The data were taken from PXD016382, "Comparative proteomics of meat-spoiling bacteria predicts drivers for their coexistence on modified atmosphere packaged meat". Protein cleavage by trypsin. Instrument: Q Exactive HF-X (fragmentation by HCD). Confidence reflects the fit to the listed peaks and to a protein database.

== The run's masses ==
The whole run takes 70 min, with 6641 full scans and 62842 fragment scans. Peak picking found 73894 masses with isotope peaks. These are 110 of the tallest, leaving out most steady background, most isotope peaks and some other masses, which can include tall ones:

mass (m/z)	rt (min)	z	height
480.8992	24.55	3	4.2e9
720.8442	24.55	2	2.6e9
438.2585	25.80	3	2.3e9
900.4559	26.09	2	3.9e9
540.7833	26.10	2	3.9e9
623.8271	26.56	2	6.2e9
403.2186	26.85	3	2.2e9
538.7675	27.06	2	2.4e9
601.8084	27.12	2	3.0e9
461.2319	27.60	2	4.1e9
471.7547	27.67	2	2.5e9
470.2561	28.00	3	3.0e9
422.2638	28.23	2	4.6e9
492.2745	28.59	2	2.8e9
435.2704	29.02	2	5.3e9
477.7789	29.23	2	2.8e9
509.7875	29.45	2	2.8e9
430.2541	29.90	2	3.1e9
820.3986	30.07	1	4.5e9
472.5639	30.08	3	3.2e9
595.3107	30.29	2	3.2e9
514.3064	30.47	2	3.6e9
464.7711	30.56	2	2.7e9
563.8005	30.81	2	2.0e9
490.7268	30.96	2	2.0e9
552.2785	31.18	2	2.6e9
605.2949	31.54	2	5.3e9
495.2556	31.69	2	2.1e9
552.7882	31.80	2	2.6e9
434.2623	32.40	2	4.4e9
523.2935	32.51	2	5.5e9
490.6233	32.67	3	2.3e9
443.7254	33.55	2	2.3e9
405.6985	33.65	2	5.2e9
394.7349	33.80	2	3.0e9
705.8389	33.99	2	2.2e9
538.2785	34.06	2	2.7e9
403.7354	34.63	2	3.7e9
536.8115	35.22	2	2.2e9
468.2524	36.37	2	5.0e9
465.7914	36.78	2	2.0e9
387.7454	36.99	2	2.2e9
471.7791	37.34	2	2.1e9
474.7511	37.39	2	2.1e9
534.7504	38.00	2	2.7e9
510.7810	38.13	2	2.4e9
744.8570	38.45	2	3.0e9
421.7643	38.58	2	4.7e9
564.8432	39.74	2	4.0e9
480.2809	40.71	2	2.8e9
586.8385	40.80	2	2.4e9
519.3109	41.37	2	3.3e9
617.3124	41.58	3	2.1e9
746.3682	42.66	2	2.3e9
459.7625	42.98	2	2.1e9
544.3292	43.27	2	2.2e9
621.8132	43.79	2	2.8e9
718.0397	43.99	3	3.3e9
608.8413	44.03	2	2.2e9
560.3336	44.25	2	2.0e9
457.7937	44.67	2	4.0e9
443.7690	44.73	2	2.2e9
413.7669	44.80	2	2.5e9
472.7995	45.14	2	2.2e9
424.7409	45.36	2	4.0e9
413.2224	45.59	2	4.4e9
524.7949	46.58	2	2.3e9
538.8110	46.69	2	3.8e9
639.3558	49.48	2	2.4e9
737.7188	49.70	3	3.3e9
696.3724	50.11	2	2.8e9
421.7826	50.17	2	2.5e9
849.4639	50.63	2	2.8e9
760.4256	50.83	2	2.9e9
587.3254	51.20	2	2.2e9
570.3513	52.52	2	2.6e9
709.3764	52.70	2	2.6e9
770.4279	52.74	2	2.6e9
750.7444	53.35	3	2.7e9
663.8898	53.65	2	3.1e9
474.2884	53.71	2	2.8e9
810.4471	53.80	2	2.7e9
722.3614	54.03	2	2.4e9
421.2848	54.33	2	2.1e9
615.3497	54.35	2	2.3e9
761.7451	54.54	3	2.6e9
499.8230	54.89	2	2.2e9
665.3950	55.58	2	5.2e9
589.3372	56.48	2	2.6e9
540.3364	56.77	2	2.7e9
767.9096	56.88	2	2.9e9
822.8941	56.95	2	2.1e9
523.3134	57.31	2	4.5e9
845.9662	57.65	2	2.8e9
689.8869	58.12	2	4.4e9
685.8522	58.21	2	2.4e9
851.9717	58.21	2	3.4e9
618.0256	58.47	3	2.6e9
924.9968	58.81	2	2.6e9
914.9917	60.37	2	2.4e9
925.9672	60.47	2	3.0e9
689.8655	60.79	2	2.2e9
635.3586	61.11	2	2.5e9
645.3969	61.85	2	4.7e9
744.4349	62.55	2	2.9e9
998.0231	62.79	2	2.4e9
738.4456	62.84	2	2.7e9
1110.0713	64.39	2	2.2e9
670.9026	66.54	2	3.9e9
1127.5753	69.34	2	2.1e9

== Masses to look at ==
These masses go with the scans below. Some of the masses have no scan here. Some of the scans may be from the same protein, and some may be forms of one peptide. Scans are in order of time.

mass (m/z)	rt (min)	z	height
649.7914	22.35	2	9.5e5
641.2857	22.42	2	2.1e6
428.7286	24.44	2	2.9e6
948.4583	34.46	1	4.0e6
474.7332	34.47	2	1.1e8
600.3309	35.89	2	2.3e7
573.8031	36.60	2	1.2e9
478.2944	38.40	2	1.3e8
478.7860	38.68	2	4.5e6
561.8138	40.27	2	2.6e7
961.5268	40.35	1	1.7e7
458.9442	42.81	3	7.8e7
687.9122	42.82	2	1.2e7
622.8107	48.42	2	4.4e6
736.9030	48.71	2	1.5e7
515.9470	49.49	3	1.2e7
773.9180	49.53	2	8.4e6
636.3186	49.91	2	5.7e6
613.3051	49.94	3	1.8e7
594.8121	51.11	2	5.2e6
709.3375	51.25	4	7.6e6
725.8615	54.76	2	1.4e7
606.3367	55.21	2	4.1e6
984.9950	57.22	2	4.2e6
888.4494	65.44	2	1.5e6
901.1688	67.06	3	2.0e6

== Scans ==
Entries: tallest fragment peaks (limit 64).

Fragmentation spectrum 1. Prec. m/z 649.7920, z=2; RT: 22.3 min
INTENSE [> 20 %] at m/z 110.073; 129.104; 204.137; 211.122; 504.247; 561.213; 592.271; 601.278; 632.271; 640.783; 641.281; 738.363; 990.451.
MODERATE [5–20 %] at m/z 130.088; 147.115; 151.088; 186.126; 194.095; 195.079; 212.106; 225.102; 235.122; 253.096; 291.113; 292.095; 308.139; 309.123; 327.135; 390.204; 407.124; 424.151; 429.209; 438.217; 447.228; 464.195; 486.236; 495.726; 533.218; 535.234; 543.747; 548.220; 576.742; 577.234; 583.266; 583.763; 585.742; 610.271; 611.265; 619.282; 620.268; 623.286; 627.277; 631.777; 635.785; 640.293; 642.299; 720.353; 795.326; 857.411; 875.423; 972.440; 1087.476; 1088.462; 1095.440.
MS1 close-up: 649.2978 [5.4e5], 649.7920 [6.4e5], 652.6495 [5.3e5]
Suggested sequence: YYHWQMENK - fairly high, 85%
Protein: histidine kinase (BTBSAS_50120, A0A291BXA9, Brochothrix thermosphacta)
Assigned peaks: 110.073 [immonium H], 129.104 [y1-H2O], 130.088 [y1-NH3], 147.115 [y1], 309.123 [b2-H2O], 327.135 [b2], 390.204 [y3], 464.195 [b3], 576.742 [b8++], 632.271 [b4-H2O], 640.783 [prec-H2O++], 641.281 [prec-NH3++], 972.440 [y7]

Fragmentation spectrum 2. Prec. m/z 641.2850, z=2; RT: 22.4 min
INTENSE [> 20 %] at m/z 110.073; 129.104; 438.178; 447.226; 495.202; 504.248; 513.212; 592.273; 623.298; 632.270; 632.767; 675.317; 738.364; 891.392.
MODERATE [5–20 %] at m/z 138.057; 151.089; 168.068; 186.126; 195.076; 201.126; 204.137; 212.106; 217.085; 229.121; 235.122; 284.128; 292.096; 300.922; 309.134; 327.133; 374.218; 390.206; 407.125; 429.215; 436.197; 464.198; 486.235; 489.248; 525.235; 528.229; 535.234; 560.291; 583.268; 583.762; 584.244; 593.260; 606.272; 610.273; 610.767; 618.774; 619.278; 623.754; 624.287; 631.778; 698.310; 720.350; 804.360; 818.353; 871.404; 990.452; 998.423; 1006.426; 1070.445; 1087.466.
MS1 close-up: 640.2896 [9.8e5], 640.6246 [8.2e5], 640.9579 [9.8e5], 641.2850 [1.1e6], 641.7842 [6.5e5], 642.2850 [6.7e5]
Suggested sequence: no confident match

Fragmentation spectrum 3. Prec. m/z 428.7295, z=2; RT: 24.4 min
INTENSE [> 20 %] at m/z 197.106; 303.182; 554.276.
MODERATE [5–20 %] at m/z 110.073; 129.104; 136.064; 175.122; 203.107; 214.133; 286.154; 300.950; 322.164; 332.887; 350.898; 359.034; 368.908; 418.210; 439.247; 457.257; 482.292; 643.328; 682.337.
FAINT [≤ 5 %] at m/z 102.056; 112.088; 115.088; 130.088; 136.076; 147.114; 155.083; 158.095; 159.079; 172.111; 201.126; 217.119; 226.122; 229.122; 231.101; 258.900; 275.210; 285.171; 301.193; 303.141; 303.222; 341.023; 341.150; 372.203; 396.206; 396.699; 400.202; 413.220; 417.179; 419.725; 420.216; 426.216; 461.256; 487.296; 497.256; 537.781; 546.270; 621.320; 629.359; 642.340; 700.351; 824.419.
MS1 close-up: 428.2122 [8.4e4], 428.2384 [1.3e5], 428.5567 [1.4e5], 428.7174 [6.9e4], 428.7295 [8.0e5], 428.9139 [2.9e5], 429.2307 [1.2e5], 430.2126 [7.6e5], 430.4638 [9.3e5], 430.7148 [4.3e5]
Suggested sequence: no confident match

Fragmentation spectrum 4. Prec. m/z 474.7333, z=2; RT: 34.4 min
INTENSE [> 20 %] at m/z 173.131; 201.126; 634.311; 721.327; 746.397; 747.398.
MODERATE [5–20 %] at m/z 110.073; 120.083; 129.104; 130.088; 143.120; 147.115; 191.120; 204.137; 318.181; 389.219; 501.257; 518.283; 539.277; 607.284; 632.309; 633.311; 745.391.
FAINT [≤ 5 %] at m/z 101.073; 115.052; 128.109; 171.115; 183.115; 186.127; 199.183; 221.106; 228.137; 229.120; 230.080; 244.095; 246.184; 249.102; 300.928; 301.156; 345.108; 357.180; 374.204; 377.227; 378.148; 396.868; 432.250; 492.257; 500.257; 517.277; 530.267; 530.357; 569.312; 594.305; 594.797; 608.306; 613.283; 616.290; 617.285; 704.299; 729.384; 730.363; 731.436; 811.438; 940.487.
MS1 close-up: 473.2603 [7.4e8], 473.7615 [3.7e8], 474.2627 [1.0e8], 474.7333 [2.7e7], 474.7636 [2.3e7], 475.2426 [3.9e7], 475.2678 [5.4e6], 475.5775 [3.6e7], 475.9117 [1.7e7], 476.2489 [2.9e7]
Suggested sequence: GGLNDDMVK - fairly high, 90%
Protein: Ribosome assembly RNA-binding protein YhbY (yhbY, A0AAW9K685)
Assigned peaks: 115.052 [b2], 129.104 [y1-H2O], 130.088 [y1-NH3], 147.115 [y1], 228.137 [b3], 246.184 [y2], 377.227 [y3], 492.257 [y4], 607.284 [y5], 704.299 [y6-NH3], 721.327 [y6]
Probable second peptide in the scan: AFQHEIEHLDGK, 3+, precursor 475.24. Ions: 204.137 [y2], 432.250 [y4], 569.312 [y5], 613.283 [b5], 811.438 [y7], 940.487 [y8]

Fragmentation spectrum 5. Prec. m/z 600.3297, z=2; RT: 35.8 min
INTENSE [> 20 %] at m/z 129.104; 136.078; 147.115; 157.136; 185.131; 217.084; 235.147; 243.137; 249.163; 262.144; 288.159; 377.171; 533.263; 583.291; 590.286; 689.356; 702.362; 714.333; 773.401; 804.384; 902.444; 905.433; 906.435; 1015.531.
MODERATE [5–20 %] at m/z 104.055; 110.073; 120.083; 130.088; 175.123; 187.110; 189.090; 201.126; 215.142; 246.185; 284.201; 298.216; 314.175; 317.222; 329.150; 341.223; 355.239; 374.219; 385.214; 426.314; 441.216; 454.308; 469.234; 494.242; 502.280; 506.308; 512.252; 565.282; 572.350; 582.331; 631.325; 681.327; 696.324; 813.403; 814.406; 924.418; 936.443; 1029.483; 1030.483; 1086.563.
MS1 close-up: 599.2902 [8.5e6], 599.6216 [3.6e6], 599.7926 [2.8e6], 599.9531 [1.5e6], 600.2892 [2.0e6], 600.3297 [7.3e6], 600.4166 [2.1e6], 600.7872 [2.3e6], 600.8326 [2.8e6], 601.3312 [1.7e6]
Suggested sequence: IALEAAEQAQR - high, 99%
Protein: Ribosomal RNA small subunit methyltransferase E (RAK27_05045, A0AAW9JQZ2)
Assigned peaks: 157.136 [a2], 175.123 [y1], 185.131 [b2], 298.216 [b3], 314.175 [internal-ALE], 329.150 [internal-AEQ], 374.219 [y3], 385.214 [internal-ALEA], 502.280 [y4], 631.325 [y5], 702.362 [y6], 773.401 [y7], 902.444 [y8], 1015.531 [y9], 1086.563 [y10]

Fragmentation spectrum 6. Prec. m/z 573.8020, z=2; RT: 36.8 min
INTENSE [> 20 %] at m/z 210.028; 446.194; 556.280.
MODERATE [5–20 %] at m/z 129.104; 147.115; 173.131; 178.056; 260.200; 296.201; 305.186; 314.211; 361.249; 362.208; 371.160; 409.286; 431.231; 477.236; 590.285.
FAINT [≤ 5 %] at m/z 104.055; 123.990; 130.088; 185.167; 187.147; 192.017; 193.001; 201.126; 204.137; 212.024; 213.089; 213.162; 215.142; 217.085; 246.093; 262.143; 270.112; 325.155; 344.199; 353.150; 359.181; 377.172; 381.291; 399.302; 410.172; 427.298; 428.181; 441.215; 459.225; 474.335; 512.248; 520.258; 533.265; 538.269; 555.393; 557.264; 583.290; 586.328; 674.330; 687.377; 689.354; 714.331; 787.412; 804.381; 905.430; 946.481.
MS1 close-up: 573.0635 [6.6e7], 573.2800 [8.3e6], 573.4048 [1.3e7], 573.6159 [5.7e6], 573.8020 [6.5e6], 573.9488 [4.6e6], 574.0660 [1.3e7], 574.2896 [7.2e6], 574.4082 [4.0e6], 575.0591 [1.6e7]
Suggested sequence: SIMQTPQVDK - low, 40%; or MNLIQENQR picked at isotope +1 - very low, 5%
Protein: Large ribosomal subunit protein uL5 (rplE, A0AAW9KBD3), if the peptide is right
Assigned peaks, assuming the first: 104.055 [immonium M], 129.104 [y1-H2O], 130.088 [y1-NH3], 147.115 [y1], 173.131 [a2], 201.126 [b2], 262.143 [y2], 586.328 [y5], 687.377 [y6], 946.481 [y8]

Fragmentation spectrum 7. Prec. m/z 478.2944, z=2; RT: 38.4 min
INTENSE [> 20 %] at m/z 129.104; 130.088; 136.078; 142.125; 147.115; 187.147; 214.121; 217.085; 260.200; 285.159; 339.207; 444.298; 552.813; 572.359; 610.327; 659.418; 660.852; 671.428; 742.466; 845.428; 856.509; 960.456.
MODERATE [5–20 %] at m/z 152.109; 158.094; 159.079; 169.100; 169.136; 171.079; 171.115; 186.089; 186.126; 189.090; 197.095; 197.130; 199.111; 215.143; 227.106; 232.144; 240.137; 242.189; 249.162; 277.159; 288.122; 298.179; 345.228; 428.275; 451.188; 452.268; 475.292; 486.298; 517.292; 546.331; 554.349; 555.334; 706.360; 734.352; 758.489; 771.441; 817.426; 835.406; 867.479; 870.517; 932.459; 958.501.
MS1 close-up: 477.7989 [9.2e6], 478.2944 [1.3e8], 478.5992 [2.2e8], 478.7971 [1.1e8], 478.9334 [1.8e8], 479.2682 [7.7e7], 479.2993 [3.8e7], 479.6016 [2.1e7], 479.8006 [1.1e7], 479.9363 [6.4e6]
Suggested sequence: VNAVQVIGR - high, 99%
Protein: Ribosome assembly RNA-binding protein YhbY (yhbY, A0AAW9K685)
Assigned peaks: 158.094 [y1-NH3], 186.126 [a2], 197.095 [b2-NH3], 214.121 [b2], 232.144 [y2], 285.159 [b3], 345.228 [y3], 444.298 [y4], 555.334 [y5-NH3], 572.359 [y5], 671.428 [y6], 742.466 [y7], 856.509 [y8]

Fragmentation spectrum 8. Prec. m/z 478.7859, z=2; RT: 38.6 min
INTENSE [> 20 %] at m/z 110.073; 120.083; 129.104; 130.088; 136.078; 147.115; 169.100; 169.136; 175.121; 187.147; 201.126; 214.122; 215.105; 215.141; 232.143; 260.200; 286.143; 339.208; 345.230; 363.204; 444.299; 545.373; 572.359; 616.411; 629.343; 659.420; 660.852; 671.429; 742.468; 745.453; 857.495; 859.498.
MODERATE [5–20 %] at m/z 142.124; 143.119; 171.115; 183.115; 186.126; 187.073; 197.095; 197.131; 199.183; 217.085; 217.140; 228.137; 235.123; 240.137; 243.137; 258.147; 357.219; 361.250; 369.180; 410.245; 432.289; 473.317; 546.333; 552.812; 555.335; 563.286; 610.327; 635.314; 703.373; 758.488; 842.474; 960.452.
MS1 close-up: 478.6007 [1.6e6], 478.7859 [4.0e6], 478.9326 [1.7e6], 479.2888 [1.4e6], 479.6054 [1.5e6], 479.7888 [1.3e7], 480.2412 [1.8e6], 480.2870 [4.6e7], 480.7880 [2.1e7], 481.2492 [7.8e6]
Compared with scan 7, this peptide measures about 0.98 Da heavier. Recurring here: that scan's y2, y3, y4, y5, y6 and y7. Moved by the same mass: scan 7's b2 to 215.105, b3 to 286.143, y8 to 857.495.
Suggested sequence: VN(deam)AVQVIGR - high, 99%
Protein: Ribosome assembly RNA-binding protein YhbY (yhbY, A0AAW9K685)
Assigned peaks: 175.121 [y1], 197.095 [b2-H2O], 215.105 [b2], 232.143 [y2], 258.147 [a3], 286.143 [b3], 345.230 [y3], 444.299 [y4], 555.335 [y5-NH3], 572.359 [y5], 671.429 [y6], 742.468 [y7], 857.495 [y8]

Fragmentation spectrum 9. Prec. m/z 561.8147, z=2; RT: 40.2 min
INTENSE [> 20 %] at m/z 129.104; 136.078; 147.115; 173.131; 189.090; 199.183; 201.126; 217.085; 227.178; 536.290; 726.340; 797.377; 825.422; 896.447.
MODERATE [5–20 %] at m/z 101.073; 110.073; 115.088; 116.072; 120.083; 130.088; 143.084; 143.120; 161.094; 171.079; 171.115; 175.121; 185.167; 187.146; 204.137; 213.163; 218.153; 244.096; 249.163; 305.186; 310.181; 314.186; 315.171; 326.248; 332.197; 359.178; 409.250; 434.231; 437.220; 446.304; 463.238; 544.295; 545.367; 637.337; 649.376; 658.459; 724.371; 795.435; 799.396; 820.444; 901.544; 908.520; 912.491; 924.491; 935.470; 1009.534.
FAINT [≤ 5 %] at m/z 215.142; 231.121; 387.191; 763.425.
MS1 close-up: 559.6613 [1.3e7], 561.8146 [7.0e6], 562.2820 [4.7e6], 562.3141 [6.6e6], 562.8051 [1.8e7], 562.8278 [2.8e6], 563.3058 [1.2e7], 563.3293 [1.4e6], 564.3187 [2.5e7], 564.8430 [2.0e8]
Suggested sequence: LLVAYEESAK - high, 99%
Protein: Ribosomal RNA small subunit methyltransferase E (RAK27_05045, A0AAW9JQZ2)
Assigned peaks: 129.104 [y1-H2O], 130.088 [y1-NH3], 136.078 [immonium Y], 143.120 [internal-VA-CO], 147.115 [y1], 171.115 [internal-VA], 185.167 [internal-LV-CO], 189.090 [internal-ES-CO], 199.183 [a2], 201.126 [y2-NH3], 213.163 [internal-LV], 217.085 [internal-ES], 218.153 [y2], 227.178 [b2], 305.186 [y3], 326.248 [b3], 434.231 [y4], 726.340 [y6], 797.377 [y7], 896.447 [y8], 1009.534 [y9]

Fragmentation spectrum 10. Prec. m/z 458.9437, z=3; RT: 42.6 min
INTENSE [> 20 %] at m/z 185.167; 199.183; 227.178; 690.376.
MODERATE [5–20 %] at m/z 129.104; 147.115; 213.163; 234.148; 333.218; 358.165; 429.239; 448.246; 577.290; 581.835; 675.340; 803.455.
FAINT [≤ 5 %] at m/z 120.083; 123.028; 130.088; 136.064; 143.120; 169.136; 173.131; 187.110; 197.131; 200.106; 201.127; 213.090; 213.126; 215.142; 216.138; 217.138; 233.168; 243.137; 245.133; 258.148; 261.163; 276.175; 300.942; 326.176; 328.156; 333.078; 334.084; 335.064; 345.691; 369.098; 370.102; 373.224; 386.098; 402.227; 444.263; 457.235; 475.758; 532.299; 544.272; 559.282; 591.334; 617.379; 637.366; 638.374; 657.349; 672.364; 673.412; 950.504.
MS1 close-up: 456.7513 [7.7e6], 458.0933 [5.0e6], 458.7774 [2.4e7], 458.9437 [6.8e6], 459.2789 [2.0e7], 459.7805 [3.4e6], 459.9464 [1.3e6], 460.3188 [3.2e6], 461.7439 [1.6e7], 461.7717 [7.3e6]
Suggested sequence: VIVLFKPSSQEK - high, 99%
Protein: Ribosome assembly RNA-binding protein YhbY (yhbY, A0AAW9K685)
Assigned peaks: 120.083 [immonium F], 129.104 [y1-H2O], 130.088 [y1-NH3], 147.115 [y1], 185.167 [a2], 213.163 [b2], 258.148 [y2-H2O], 402.227 [y7++], 475.758 [y8++], 532.299 [y9++], 581.835 [y10++], 638.374 [y11++], 675.340 [y6], 950.504 [y8]

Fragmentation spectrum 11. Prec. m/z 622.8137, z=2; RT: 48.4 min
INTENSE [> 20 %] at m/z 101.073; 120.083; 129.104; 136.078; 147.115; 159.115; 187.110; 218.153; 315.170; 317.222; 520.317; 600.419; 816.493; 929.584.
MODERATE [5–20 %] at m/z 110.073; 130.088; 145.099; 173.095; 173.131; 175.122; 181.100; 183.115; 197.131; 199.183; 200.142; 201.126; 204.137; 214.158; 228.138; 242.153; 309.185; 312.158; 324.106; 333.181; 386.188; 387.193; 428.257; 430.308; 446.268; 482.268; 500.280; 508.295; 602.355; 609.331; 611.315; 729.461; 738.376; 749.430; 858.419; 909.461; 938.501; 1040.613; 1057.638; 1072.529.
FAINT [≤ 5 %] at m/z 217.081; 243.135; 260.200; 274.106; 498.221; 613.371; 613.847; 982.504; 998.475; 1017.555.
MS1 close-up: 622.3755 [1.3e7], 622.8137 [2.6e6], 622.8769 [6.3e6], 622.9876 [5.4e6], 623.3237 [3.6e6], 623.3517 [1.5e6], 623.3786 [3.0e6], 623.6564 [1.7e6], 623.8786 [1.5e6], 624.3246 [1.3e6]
Suggested sequence: TAYC(cam)FGGVEIK - high, 98%
Protein: Glycosyl hydrolase family 28-related protein (RAK27_01570, A0AAW9JP36)
Assigned peaks: 120.083 [immonium F], 129.104 [y1-H2O], 130.088 [y1-NH3], 136.078 [immonium Y], 145.099 [a2], 147.115 [y1], 173.095 [b2], 260.200 [y2], 602.355 [y6], 749.430 [y7], 909.461 [y8], 1072.529 [y9]
Probable second peptide in the scan: SVQLSEGLIVAK, 2+, precursor 622.37. Ions: 187.110 [b2], 218.153 [y2], 315.170 [b3], 317.222 [y3], 428.257 [b4], 430.308 [y4], 600.419 [y6], 729.461 [y7], 816.493 [y8], 929.584 [y9], 1057.638 [y10]

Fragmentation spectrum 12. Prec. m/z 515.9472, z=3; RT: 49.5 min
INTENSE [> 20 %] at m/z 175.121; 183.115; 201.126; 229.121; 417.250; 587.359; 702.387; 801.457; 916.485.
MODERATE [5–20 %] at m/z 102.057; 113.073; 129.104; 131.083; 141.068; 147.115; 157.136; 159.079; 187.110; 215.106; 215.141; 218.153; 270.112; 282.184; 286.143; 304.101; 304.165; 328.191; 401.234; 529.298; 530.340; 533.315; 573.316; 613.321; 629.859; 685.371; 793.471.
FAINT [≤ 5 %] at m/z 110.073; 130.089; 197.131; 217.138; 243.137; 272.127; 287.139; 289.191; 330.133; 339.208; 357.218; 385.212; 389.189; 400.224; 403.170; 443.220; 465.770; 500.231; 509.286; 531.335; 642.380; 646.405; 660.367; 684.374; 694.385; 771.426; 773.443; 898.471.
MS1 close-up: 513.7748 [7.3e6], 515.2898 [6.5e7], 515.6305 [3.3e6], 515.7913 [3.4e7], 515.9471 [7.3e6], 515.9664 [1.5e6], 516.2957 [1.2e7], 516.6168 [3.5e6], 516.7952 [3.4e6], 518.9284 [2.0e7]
Suggested sequence: GTELGASHFIPFAAK - high, 99%
Protein: Ribosomal RNA small subunit methyltransferase E (RAK27_05045, A0AAW9JQZ2)
Assigned peaks: 102.057 [immonium E], 110.073 [immonium H], 129.104 [y1-H2O], 130.089 [y1-NH3], 131.083 [a2], 141.068 [b2-H2O], 147.115 [y1], 159.079 [b2], 201.126 [y2-NH3], 218.153 [y2], 270.112 [b3-H2O], 289.191 [y3], 465.770 [y8++], 509.286 [y9++], 533.315 [y5], 573.316 [y11++], 629.859 [y12++], 646.405 [y6], 685.371 [y13-H2O++], 694.385 [y13++], 793.471 [y7]
Probable second peptide in the scan: LDVDGLIER, 2+, precursor 515.29. Ions: 175.121 [y1], 229.121 [b2], 304.165 [y2], 328.191 [b3], 417.250 [y3], 443.220 [b4], 530.340 [y4], 587.359 [y5], 702.387 [y6], 801.457 [y7], 916.485 [y8]

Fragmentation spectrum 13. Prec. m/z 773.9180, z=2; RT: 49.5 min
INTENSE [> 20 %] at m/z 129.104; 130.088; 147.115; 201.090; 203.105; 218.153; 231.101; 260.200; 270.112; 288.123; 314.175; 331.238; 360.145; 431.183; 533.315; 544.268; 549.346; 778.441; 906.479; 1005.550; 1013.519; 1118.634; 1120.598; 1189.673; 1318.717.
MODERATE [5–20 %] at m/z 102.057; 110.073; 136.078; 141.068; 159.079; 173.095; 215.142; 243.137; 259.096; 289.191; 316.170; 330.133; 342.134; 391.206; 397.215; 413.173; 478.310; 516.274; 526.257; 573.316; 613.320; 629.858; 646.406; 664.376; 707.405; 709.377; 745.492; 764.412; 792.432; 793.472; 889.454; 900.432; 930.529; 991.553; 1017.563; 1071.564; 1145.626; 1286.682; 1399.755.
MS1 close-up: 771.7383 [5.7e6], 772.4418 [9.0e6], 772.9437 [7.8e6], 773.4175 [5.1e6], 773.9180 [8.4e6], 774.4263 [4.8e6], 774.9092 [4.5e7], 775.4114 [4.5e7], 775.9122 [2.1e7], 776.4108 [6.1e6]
Suggested sequence: GTELGASHFIPFAAK picked at isotope +1 - high, 99%
Protein: Ribosomal RNA small subunit methyltransferase E (RAK27_05045, A0AAW9JQZ2)
Assigned peaks: 102.057 [immonium E], 110.073 [immonium H], 129.104 [y1-H2O], 130.088 [y1-NH3], 141.068 [b2-H2O], 147.115 [y1], 159.079 [b2], 218.153 [y2], 270.112 [b3-H2O], 288.123 [b3], 289.191 [y3], 316.170 [internal-PFA], 533.315 [y5], 573.316 [y11++], 629.858 [y12++], 646.406 [y6], 764.412 [prec-H2O++], 793.472 [y7], 900.432 [b9], 930.529 [y8], 1013.519 [b10], 1017.563 [y9], 1145.626 [y11]

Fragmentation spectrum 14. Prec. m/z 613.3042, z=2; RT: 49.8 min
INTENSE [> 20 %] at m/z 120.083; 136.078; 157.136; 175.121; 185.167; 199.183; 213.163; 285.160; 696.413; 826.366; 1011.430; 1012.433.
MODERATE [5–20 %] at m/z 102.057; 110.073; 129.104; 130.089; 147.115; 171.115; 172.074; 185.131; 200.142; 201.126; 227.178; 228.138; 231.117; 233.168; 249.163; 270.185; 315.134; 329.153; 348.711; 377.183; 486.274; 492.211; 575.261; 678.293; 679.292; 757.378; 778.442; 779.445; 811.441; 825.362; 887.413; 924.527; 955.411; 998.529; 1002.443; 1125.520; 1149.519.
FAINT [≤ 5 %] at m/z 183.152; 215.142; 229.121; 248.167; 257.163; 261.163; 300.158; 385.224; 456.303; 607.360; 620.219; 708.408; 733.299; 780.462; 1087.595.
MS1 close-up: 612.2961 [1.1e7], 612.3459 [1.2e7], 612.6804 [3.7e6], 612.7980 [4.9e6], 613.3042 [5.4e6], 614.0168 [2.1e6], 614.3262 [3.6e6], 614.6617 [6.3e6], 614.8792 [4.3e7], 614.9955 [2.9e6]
Suggested sequence: VIGEFWDSDR picked at isotope +2 - high, 99%
Protein: YitT family protein (RAK27_17350, A0AAW9K8A4)
Assigned peaks: 102.057 [immonium E], 120.083 [immonium F], 175.121 [y1], 185.167 [a2], 213.163 [b2], 270.185 [b3], 300.158 [internal-IGE], 377.183 [y3], 492.211 [y4], 678.293 [y5], 679.292 [y5 isotope], 825.362 [y6], 826.366 [y6 isotope], 1011.430 [y8], 1012.433 [y8 isotope]

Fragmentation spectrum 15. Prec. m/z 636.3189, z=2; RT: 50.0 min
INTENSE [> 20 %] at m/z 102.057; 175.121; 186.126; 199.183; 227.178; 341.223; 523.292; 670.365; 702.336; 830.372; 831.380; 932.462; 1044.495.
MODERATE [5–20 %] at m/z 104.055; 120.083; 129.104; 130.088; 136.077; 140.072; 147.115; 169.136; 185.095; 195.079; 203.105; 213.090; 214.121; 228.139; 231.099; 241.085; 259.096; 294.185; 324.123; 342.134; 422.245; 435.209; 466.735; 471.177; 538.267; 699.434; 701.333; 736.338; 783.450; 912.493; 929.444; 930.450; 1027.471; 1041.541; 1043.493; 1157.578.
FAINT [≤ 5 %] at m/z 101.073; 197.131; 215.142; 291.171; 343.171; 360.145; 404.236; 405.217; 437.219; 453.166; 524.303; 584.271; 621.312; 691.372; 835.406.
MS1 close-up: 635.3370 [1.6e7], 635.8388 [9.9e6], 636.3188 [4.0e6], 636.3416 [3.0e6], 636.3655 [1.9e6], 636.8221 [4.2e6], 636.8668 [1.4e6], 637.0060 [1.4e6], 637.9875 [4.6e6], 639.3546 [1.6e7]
Suggested sequence: ETEELFTQFK - high, 99%
Protein: Glycosyl hydrolase family 28-related protein (RAK27_01570, A0AAW9JP36)
Assigned peaks: 101.073 [immonium Q], 102.057 [a1], 120.083 [immonium F], 129.104 [y1-H2O], 130.088 [y1-NH3], 147.115 [y1], 203.105 [a2], 213.090 [b2-H2O], 231.099 [b2], 294.185 [y2], 342.134 [b3-H2O], 360.145 [b3], 404.236 [y3-H2O], 405.217 [y3-NH3], 422.245 [y3], 471.177 [b4-H2O], 523.292 [y4], 670.365 [y5], 783.450 [y6], 912.493 [y7], 1041.541 [y8]
Probable second peptide in the scan: LINVEYTFDR, 2+, precursor 635.34. Ions: 175.121 [y1], 227.178 [b2], 341.223 [b3], 437.219 [y3], 538.267 [y4], 701.333 [y5], 929.444 [y7], 1043.493 [y8]

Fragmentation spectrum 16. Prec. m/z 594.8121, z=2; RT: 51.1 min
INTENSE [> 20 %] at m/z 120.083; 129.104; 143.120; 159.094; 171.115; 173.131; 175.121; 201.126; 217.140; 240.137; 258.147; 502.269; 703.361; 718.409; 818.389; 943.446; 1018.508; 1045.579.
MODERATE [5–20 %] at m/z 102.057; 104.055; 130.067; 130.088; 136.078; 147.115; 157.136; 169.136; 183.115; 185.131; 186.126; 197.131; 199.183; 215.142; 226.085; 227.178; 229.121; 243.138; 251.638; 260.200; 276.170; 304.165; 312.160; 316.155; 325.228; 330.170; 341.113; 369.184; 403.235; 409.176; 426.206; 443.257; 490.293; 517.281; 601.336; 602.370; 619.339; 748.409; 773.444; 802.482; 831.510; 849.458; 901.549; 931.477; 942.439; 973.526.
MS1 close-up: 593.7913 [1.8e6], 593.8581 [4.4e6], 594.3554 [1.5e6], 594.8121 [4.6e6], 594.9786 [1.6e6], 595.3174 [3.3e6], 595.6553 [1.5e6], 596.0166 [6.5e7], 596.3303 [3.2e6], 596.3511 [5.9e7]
Suggested sequence: GISLDWNVER - high, 99%
Protein: Glycosyl hydrolase family 28-related protein (RAK27_01570, A0AAW9JP36)
Assigned peaks: 102.057 [immonium E], 143.120 [a2], 159.094 [immonium W], 171.115 [b2], 173.131 [internal-IS-CO], 175.121 [y1], 183.115 [internal-IS-H2O], 201.126 [internal-IS], 229.121 [internal-LD], 240.137 [b3-H2O], 258.147 [b3], 304.165 [y2], 316.155 [internal-SLD], 403.235 [y3], 517.281 [y4], 703.361 [y5], 818.389 [y6], 931.477 [y7], 1018.508 [y8]

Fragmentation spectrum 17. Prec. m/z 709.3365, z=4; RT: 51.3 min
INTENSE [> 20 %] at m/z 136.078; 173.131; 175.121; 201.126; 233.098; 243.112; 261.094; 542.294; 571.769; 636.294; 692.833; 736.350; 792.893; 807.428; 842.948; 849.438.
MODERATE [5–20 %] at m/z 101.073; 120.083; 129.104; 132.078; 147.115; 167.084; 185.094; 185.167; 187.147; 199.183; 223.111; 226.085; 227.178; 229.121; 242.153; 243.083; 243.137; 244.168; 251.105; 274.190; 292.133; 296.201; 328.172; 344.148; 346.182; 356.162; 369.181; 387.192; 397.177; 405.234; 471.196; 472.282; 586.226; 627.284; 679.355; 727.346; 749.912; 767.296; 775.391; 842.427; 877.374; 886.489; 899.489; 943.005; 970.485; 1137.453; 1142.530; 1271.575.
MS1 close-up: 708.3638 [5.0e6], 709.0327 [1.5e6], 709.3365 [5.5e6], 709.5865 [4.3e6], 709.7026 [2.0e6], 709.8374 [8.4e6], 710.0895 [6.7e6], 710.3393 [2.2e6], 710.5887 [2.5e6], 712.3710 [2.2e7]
Suggested sequence: EMIDDYQNQLISIEGDQYHHMVR - high, 99%
Protein: Ribosomal RNA small subunit methyltransferase E (RAK27_05045, A0AAW9JQZ2)
Assigned peaks: 101.073 [immonium Q], 136.078 [immonium Y], 173.131 [internal-IS-CO], 175.121 [y1], 199.183 [internal-LI-CO], 201.126 [internal-IS], 227.178 [internal-LI], 229.121 [internal-ID], 233.098 [a2], 242.153 [internal-QL], 243.083 [b2-H2O], 243.112 [internal-QN], 243.137 [internal-IE], 261.094 [b2], 274.190 [y2], 292.133 [internal-YQ], 344.148 [internal-IDD], 346.182 [a3], 387.192 [internal-SIEG], 405.234 [y3], 471.196 [b4-H2O], 542.294 [y4], 571.769 [y9++], 586.226 [b5-H2O], 627.284 [y10-H2O++], 636.294 [y10++], 679.355 [y5], 692.833 [y11++], 727.346 [y12-H2O++], 736.350 [y12++], 767.296 [b6], 792.893 [y13++], 842.427 [y6], 849.438 [y14++], 970.485 [y7], 1142.530 [y9], 1271.575 [y10]

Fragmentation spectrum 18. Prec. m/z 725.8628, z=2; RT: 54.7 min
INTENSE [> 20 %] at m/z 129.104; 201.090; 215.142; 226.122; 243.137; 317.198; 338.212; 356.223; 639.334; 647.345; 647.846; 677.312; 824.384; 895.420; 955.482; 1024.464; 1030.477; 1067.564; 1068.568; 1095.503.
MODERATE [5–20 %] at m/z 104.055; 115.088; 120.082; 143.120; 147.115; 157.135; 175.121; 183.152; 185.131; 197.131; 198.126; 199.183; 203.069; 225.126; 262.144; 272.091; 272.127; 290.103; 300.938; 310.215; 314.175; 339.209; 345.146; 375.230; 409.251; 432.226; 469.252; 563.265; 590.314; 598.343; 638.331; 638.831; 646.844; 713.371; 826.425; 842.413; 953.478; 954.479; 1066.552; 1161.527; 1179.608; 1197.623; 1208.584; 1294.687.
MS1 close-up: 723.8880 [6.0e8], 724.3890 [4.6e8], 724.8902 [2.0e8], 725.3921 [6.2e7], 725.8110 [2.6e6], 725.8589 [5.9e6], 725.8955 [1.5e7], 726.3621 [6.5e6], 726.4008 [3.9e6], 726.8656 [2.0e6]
Suggested sequence: ELLAEAFNMDAAR - high, 99%
Protein: Nitroreductase family protein (RAK27_01515, A0AAW9K0M6)
Assigned peaks: 104.055 [immonium M], 120.082 [immonium F], 157.135 [internal-LA-CO], 175.121 [y1], 185.131 [internal-LA], 201.090 [internal-AE], 215.142 [a2], 225.126 [b2-H2O], 243.137 [b2], 272.127 [internal-AEA], 314.175 [internal-LAE], 317.198 [y3], 338.212 [b3-H2O], 356.223 [b3], 409.251 [b4-H2O], 432.226 [y4], 563.265 [y5], 677.312 [y6], 824.384 [y7], 895.420 [y8], 1024.464 [y9], 1095.503 [y10], 1208.584 [y11]

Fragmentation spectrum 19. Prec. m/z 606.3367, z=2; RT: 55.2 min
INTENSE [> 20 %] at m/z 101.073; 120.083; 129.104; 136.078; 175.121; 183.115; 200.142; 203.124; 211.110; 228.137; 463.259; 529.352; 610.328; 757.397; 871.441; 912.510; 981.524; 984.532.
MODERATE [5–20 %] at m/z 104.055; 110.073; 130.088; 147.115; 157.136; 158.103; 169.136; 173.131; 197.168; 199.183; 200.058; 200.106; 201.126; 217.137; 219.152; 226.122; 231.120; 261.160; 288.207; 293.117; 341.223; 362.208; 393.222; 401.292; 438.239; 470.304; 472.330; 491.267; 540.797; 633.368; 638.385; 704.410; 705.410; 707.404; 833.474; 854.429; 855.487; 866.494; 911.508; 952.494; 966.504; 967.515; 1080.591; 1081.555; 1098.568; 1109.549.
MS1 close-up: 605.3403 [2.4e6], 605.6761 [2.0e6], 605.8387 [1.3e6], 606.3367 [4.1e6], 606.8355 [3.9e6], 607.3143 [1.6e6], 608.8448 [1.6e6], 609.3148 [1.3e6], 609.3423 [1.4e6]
Suggested sequence: LNLNFFTTNK - fairly high, 90%
Protein: ABC transporter permease (RAK27_04435, A0AAW9JRH1)
Assigned peaks: 120.083 [immonium F], 129.104 [y1-H2O], 130.088 [y1-NH3], 147.115 [y1], 200.142 [a2], 211.110 [b2-NH3], 228.137 [b2], 261.160 [y2], 341.223 [b3], 362.208 [y3], 438.239 [b4-NH3], 463.259 [y4], 610.328 [y5], 757.397 [y6], 871.441 [y7], 984.532 [y8], 1081.555 [y9-NH3], 1098.568 [y9]

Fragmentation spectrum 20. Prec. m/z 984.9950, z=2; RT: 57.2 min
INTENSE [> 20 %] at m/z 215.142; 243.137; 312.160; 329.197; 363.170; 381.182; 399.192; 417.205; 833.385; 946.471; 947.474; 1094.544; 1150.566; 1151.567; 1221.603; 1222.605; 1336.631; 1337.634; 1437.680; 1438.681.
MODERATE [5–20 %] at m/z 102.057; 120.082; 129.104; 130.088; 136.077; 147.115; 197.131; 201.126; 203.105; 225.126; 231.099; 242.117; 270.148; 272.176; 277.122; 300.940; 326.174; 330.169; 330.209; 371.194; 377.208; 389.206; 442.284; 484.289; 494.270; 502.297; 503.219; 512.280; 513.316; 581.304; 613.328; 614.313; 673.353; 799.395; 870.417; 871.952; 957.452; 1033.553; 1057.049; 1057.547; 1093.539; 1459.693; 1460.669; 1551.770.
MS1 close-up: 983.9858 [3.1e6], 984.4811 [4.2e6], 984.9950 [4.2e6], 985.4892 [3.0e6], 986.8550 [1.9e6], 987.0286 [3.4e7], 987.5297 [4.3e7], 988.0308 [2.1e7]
Suggested sequence: EISSLTDAGFIC(cam)C(cam)ALGPR picked at isotope +2 - high, 99%
Protein: Ribosomal RNA small subunit methyltransferase E (RAK27_05045, A0AAW9JQZ2)
Assigned peaks: 102.057 [a1], 120.082 [immonium F], 201.126 [internal-IS], 215.142 [a2], 225.126 [b2-H2O], 243.137 [b2], 272.176 [y2], 312.160 [b3-H2O], 329.197 [y3], 330.169 [b3], 389.206 [a4], 399.192 [b4-H2O], 417.205 [b4], 442.284 [y4], 512.280 [b5-H2O], 513.316 [y5], 613.328 [b6-H2O], 673.353 [y6], 799.395 [b8-H2O], 833.385 [y7], 946.471 [y8], 947.474 [y8 isotope], 1093.539 [y9], 1094.544 [y9 isotope], 1150.566 [y10], 1151.567 [y10 isotope], 1221.603 [y11], 1222.605 [y11 isotope], 1336.631 [y12], 1337.634 [y12 isotope], 1437.680 [y13], 1438.681 [y13 isotope]

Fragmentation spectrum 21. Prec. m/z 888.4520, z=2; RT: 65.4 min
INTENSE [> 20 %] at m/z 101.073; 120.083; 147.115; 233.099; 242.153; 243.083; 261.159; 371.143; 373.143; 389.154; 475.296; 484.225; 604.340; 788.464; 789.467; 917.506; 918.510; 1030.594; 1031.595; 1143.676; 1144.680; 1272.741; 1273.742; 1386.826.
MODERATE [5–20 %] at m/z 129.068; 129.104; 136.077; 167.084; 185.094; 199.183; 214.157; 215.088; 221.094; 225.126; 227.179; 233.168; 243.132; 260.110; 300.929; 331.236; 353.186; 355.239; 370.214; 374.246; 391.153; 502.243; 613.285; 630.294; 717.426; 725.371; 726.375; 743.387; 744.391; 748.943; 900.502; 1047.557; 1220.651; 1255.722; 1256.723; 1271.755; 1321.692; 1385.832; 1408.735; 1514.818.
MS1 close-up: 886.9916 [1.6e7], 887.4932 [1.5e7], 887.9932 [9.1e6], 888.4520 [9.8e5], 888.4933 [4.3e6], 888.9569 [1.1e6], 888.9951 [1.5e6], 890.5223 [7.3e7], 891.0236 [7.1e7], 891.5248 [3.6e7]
Suggested sequence: YGFSTGGMDIVSMVLAK - fairly high, 90%
Protein: YitT family protein (RAK27_17350, A0AAW9K8A4)
Assigned peaks: 120.083 [immonium F], 129.104 [y1-H2O], 136.077 [immonium Y], 147.115 [y1], 221.094 [b2], 331.236 [y3], 1220.651 [y12], 1321.692 [y13], 1408.735 [y14]

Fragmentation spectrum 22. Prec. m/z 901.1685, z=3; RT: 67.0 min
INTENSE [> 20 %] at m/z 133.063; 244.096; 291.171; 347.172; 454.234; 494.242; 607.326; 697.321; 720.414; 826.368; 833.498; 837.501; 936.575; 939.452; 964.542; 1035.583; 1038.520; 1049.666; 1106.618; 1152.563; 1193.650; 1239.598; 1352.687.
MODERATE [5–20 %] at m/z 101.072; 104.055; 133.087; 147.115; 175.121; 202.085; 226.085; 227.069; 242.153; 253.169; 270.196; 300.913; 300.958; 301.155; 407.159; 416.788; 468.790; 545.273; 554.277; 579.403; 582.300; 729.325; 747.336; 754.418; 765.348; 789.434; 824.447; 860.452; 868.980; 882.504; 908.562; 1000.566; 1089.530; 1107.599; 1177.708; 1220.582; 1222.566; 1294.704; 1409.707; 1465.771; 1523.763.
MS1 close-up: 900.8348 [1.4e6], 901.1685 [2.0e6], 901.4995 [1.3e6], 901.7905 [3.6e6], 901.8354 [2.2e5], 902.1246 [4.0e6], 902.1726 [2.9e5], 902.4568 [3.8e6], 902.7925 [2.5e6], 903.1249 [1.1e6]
Suggested sequence: LRPLVGSNVLQNDTSAAMILLFGDR picked at isotope +1 - high, 99%
Protein: Nitroreductase family protein (RAK27_01515, A0AAW9K0M6)
Assigned peaks: 101.072 [immonium Q], 104.055 [immonium M], 175.121 [y1], 202.085 [internal-SN], 242.153 [internal-LQ], 253.169 [b2-NH3], 270.196 [b2], 301.155 [internal-SNV], 347.172 [y3], 468.790 [b9++], 494.242 [y4], 579.403 [b5], 607.326 [y5], 720.414 [y6], 754.418 [b14++], 789.434 [b15-NH3++], 824.447 [b16-H2O++], 833.498 [y7], 837.501 [b8], 868.980 [b17++], 936.575 [b9], 964.542 [y8], 1035.583 [y9], 1049.666 [b10], 1106.618 [y10], 1177.708 [b11], 1193.650 [y11], 1294.704 [y12], 1523.763 [y14]

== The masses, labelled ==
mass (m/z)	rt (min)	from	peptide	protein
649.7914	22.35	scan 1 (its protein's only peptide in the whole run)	YYHWQMENK	histidine kinase (A0A291BXA9) (rests on one peptide)
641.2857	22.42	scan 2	no label	-
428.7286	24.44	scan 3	no label	-
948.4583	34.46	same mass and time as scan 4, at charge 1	GGLNDDMVK	yhbY
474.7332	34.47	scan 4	GGLNDDMVK	yhbY
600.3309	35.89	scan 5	IALEAAEQAQR	Ribosomal RNA small subunit methyltransferase E (A0AAW9JQZ2)
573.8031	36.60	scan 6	SIMQTPQVDK (only a guess)	rplE, if the peptide is right
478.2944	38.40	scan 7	VNAVQVIGR	yhbY
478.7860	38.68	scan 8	VN(deam)AVQVIGR	yhbY
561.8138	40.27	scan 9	LLVAYEESAK	Ribosomal RNA small subunit methyltransferase E (A0AAW9JQZ2)
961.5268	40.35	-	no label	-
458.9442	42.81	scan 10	VIVLFKPSSQEK	yhbY
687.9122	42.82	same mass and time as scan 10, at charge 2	VIVLFKPSSQEK	yhbY
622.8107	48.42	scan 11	TAYC(cam)FGGVEIK	Glycosyl hydrolase family 28-related protein (A0AAW9JP36)
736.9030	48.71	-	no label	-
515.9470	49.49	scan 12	GTELGASHFIPFAAK	Ribosomal RNA small subunit methyltransferase E (A0AAW9JQZ2)
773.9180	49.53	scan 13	GTELGASHFIPFAAK picked at isotope +1	Ribosomal RNA small subunit methyltransferase E (A0AAW9JQZ2)
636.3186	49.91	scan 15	ETEELFTQFK	Glycosyl hydrolase family 28-related protein (A0AAW9JP36)
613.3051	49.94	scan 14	VIGEFWDSDR picked at isotope +2	YitT family protein (A0AAW9K8A4)
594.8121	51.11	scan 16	GISLDWNVER	Glycosyl hydrolase family 28-related protein (A0AAW9JP36)
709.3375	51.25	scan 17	EMIDDYQNQLISIEGDQYHHMVR	Ribosomal RNA small subunit methyltransferase E (A0AAW9JQZ2)
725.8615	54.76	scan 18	ELLAEAFNMDAAR	Nitroreductase family protein (A0AAW9K0M6)
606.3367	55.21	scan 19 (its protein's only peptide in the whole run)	LNLNFFTTNK	ABC transporter permease (A0AAW9JRH1) (rests on one peptide)
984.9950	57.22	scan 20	EISSLTDAGFIC(cam)C(cam)ALGPR picked at isotope +2	Ribosomal RNA small subunit methyltransferase E (A0AAW9JQZ2)
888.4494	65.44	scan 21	YGFSTGGMDIVSMVLAK	YitT family protein (A0AAW9K8A4)
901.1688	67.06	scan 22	LRPLVGSNVLQNDTSAAMILLFGDR picked at isotope +1	Nitroreductase family protein (A0AAW9K0M6)

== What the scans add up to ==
- Scans 4, 7, 8 and 10: 3 peptides of Ribosome assembly RNA-binding protein YhbY (yhbY, A0AAW9K685). These scans cover residues 27-35 and 72-92 of its 105 residues.
- Scans 5, 9, 12, 13, 17 and 20: 5 peptides of Ribosomal RNA small subunit methyltransferase E (RAK27_05045, A0AAW9JQZ2). These scans cover residues 8-30, 99-113, 134-144, 169-178 and 212-229 of its 254 residues.
- Scans 11, 15 and 16: 3 peptides of Glycosyl hydrolase family 28-related protein (RAK27_01570, A0AAW9JP36). These scans cover residues 30-39, 189-198 and 325-335 of its 471 residues.
- Scans 14 and 21: 2 peptides of YitT family protein (RAK27_17350, A0AAW9K8A4). These scans cover residues 137-153 and 281-290 of its 305 residues.
- Scans 18 and 22: 2 peptides of Nitroreductase family protein (RAK27_01515, A0AAW9K0M6). These scans cover residues 65-89 and 167-179 of its 210 residues.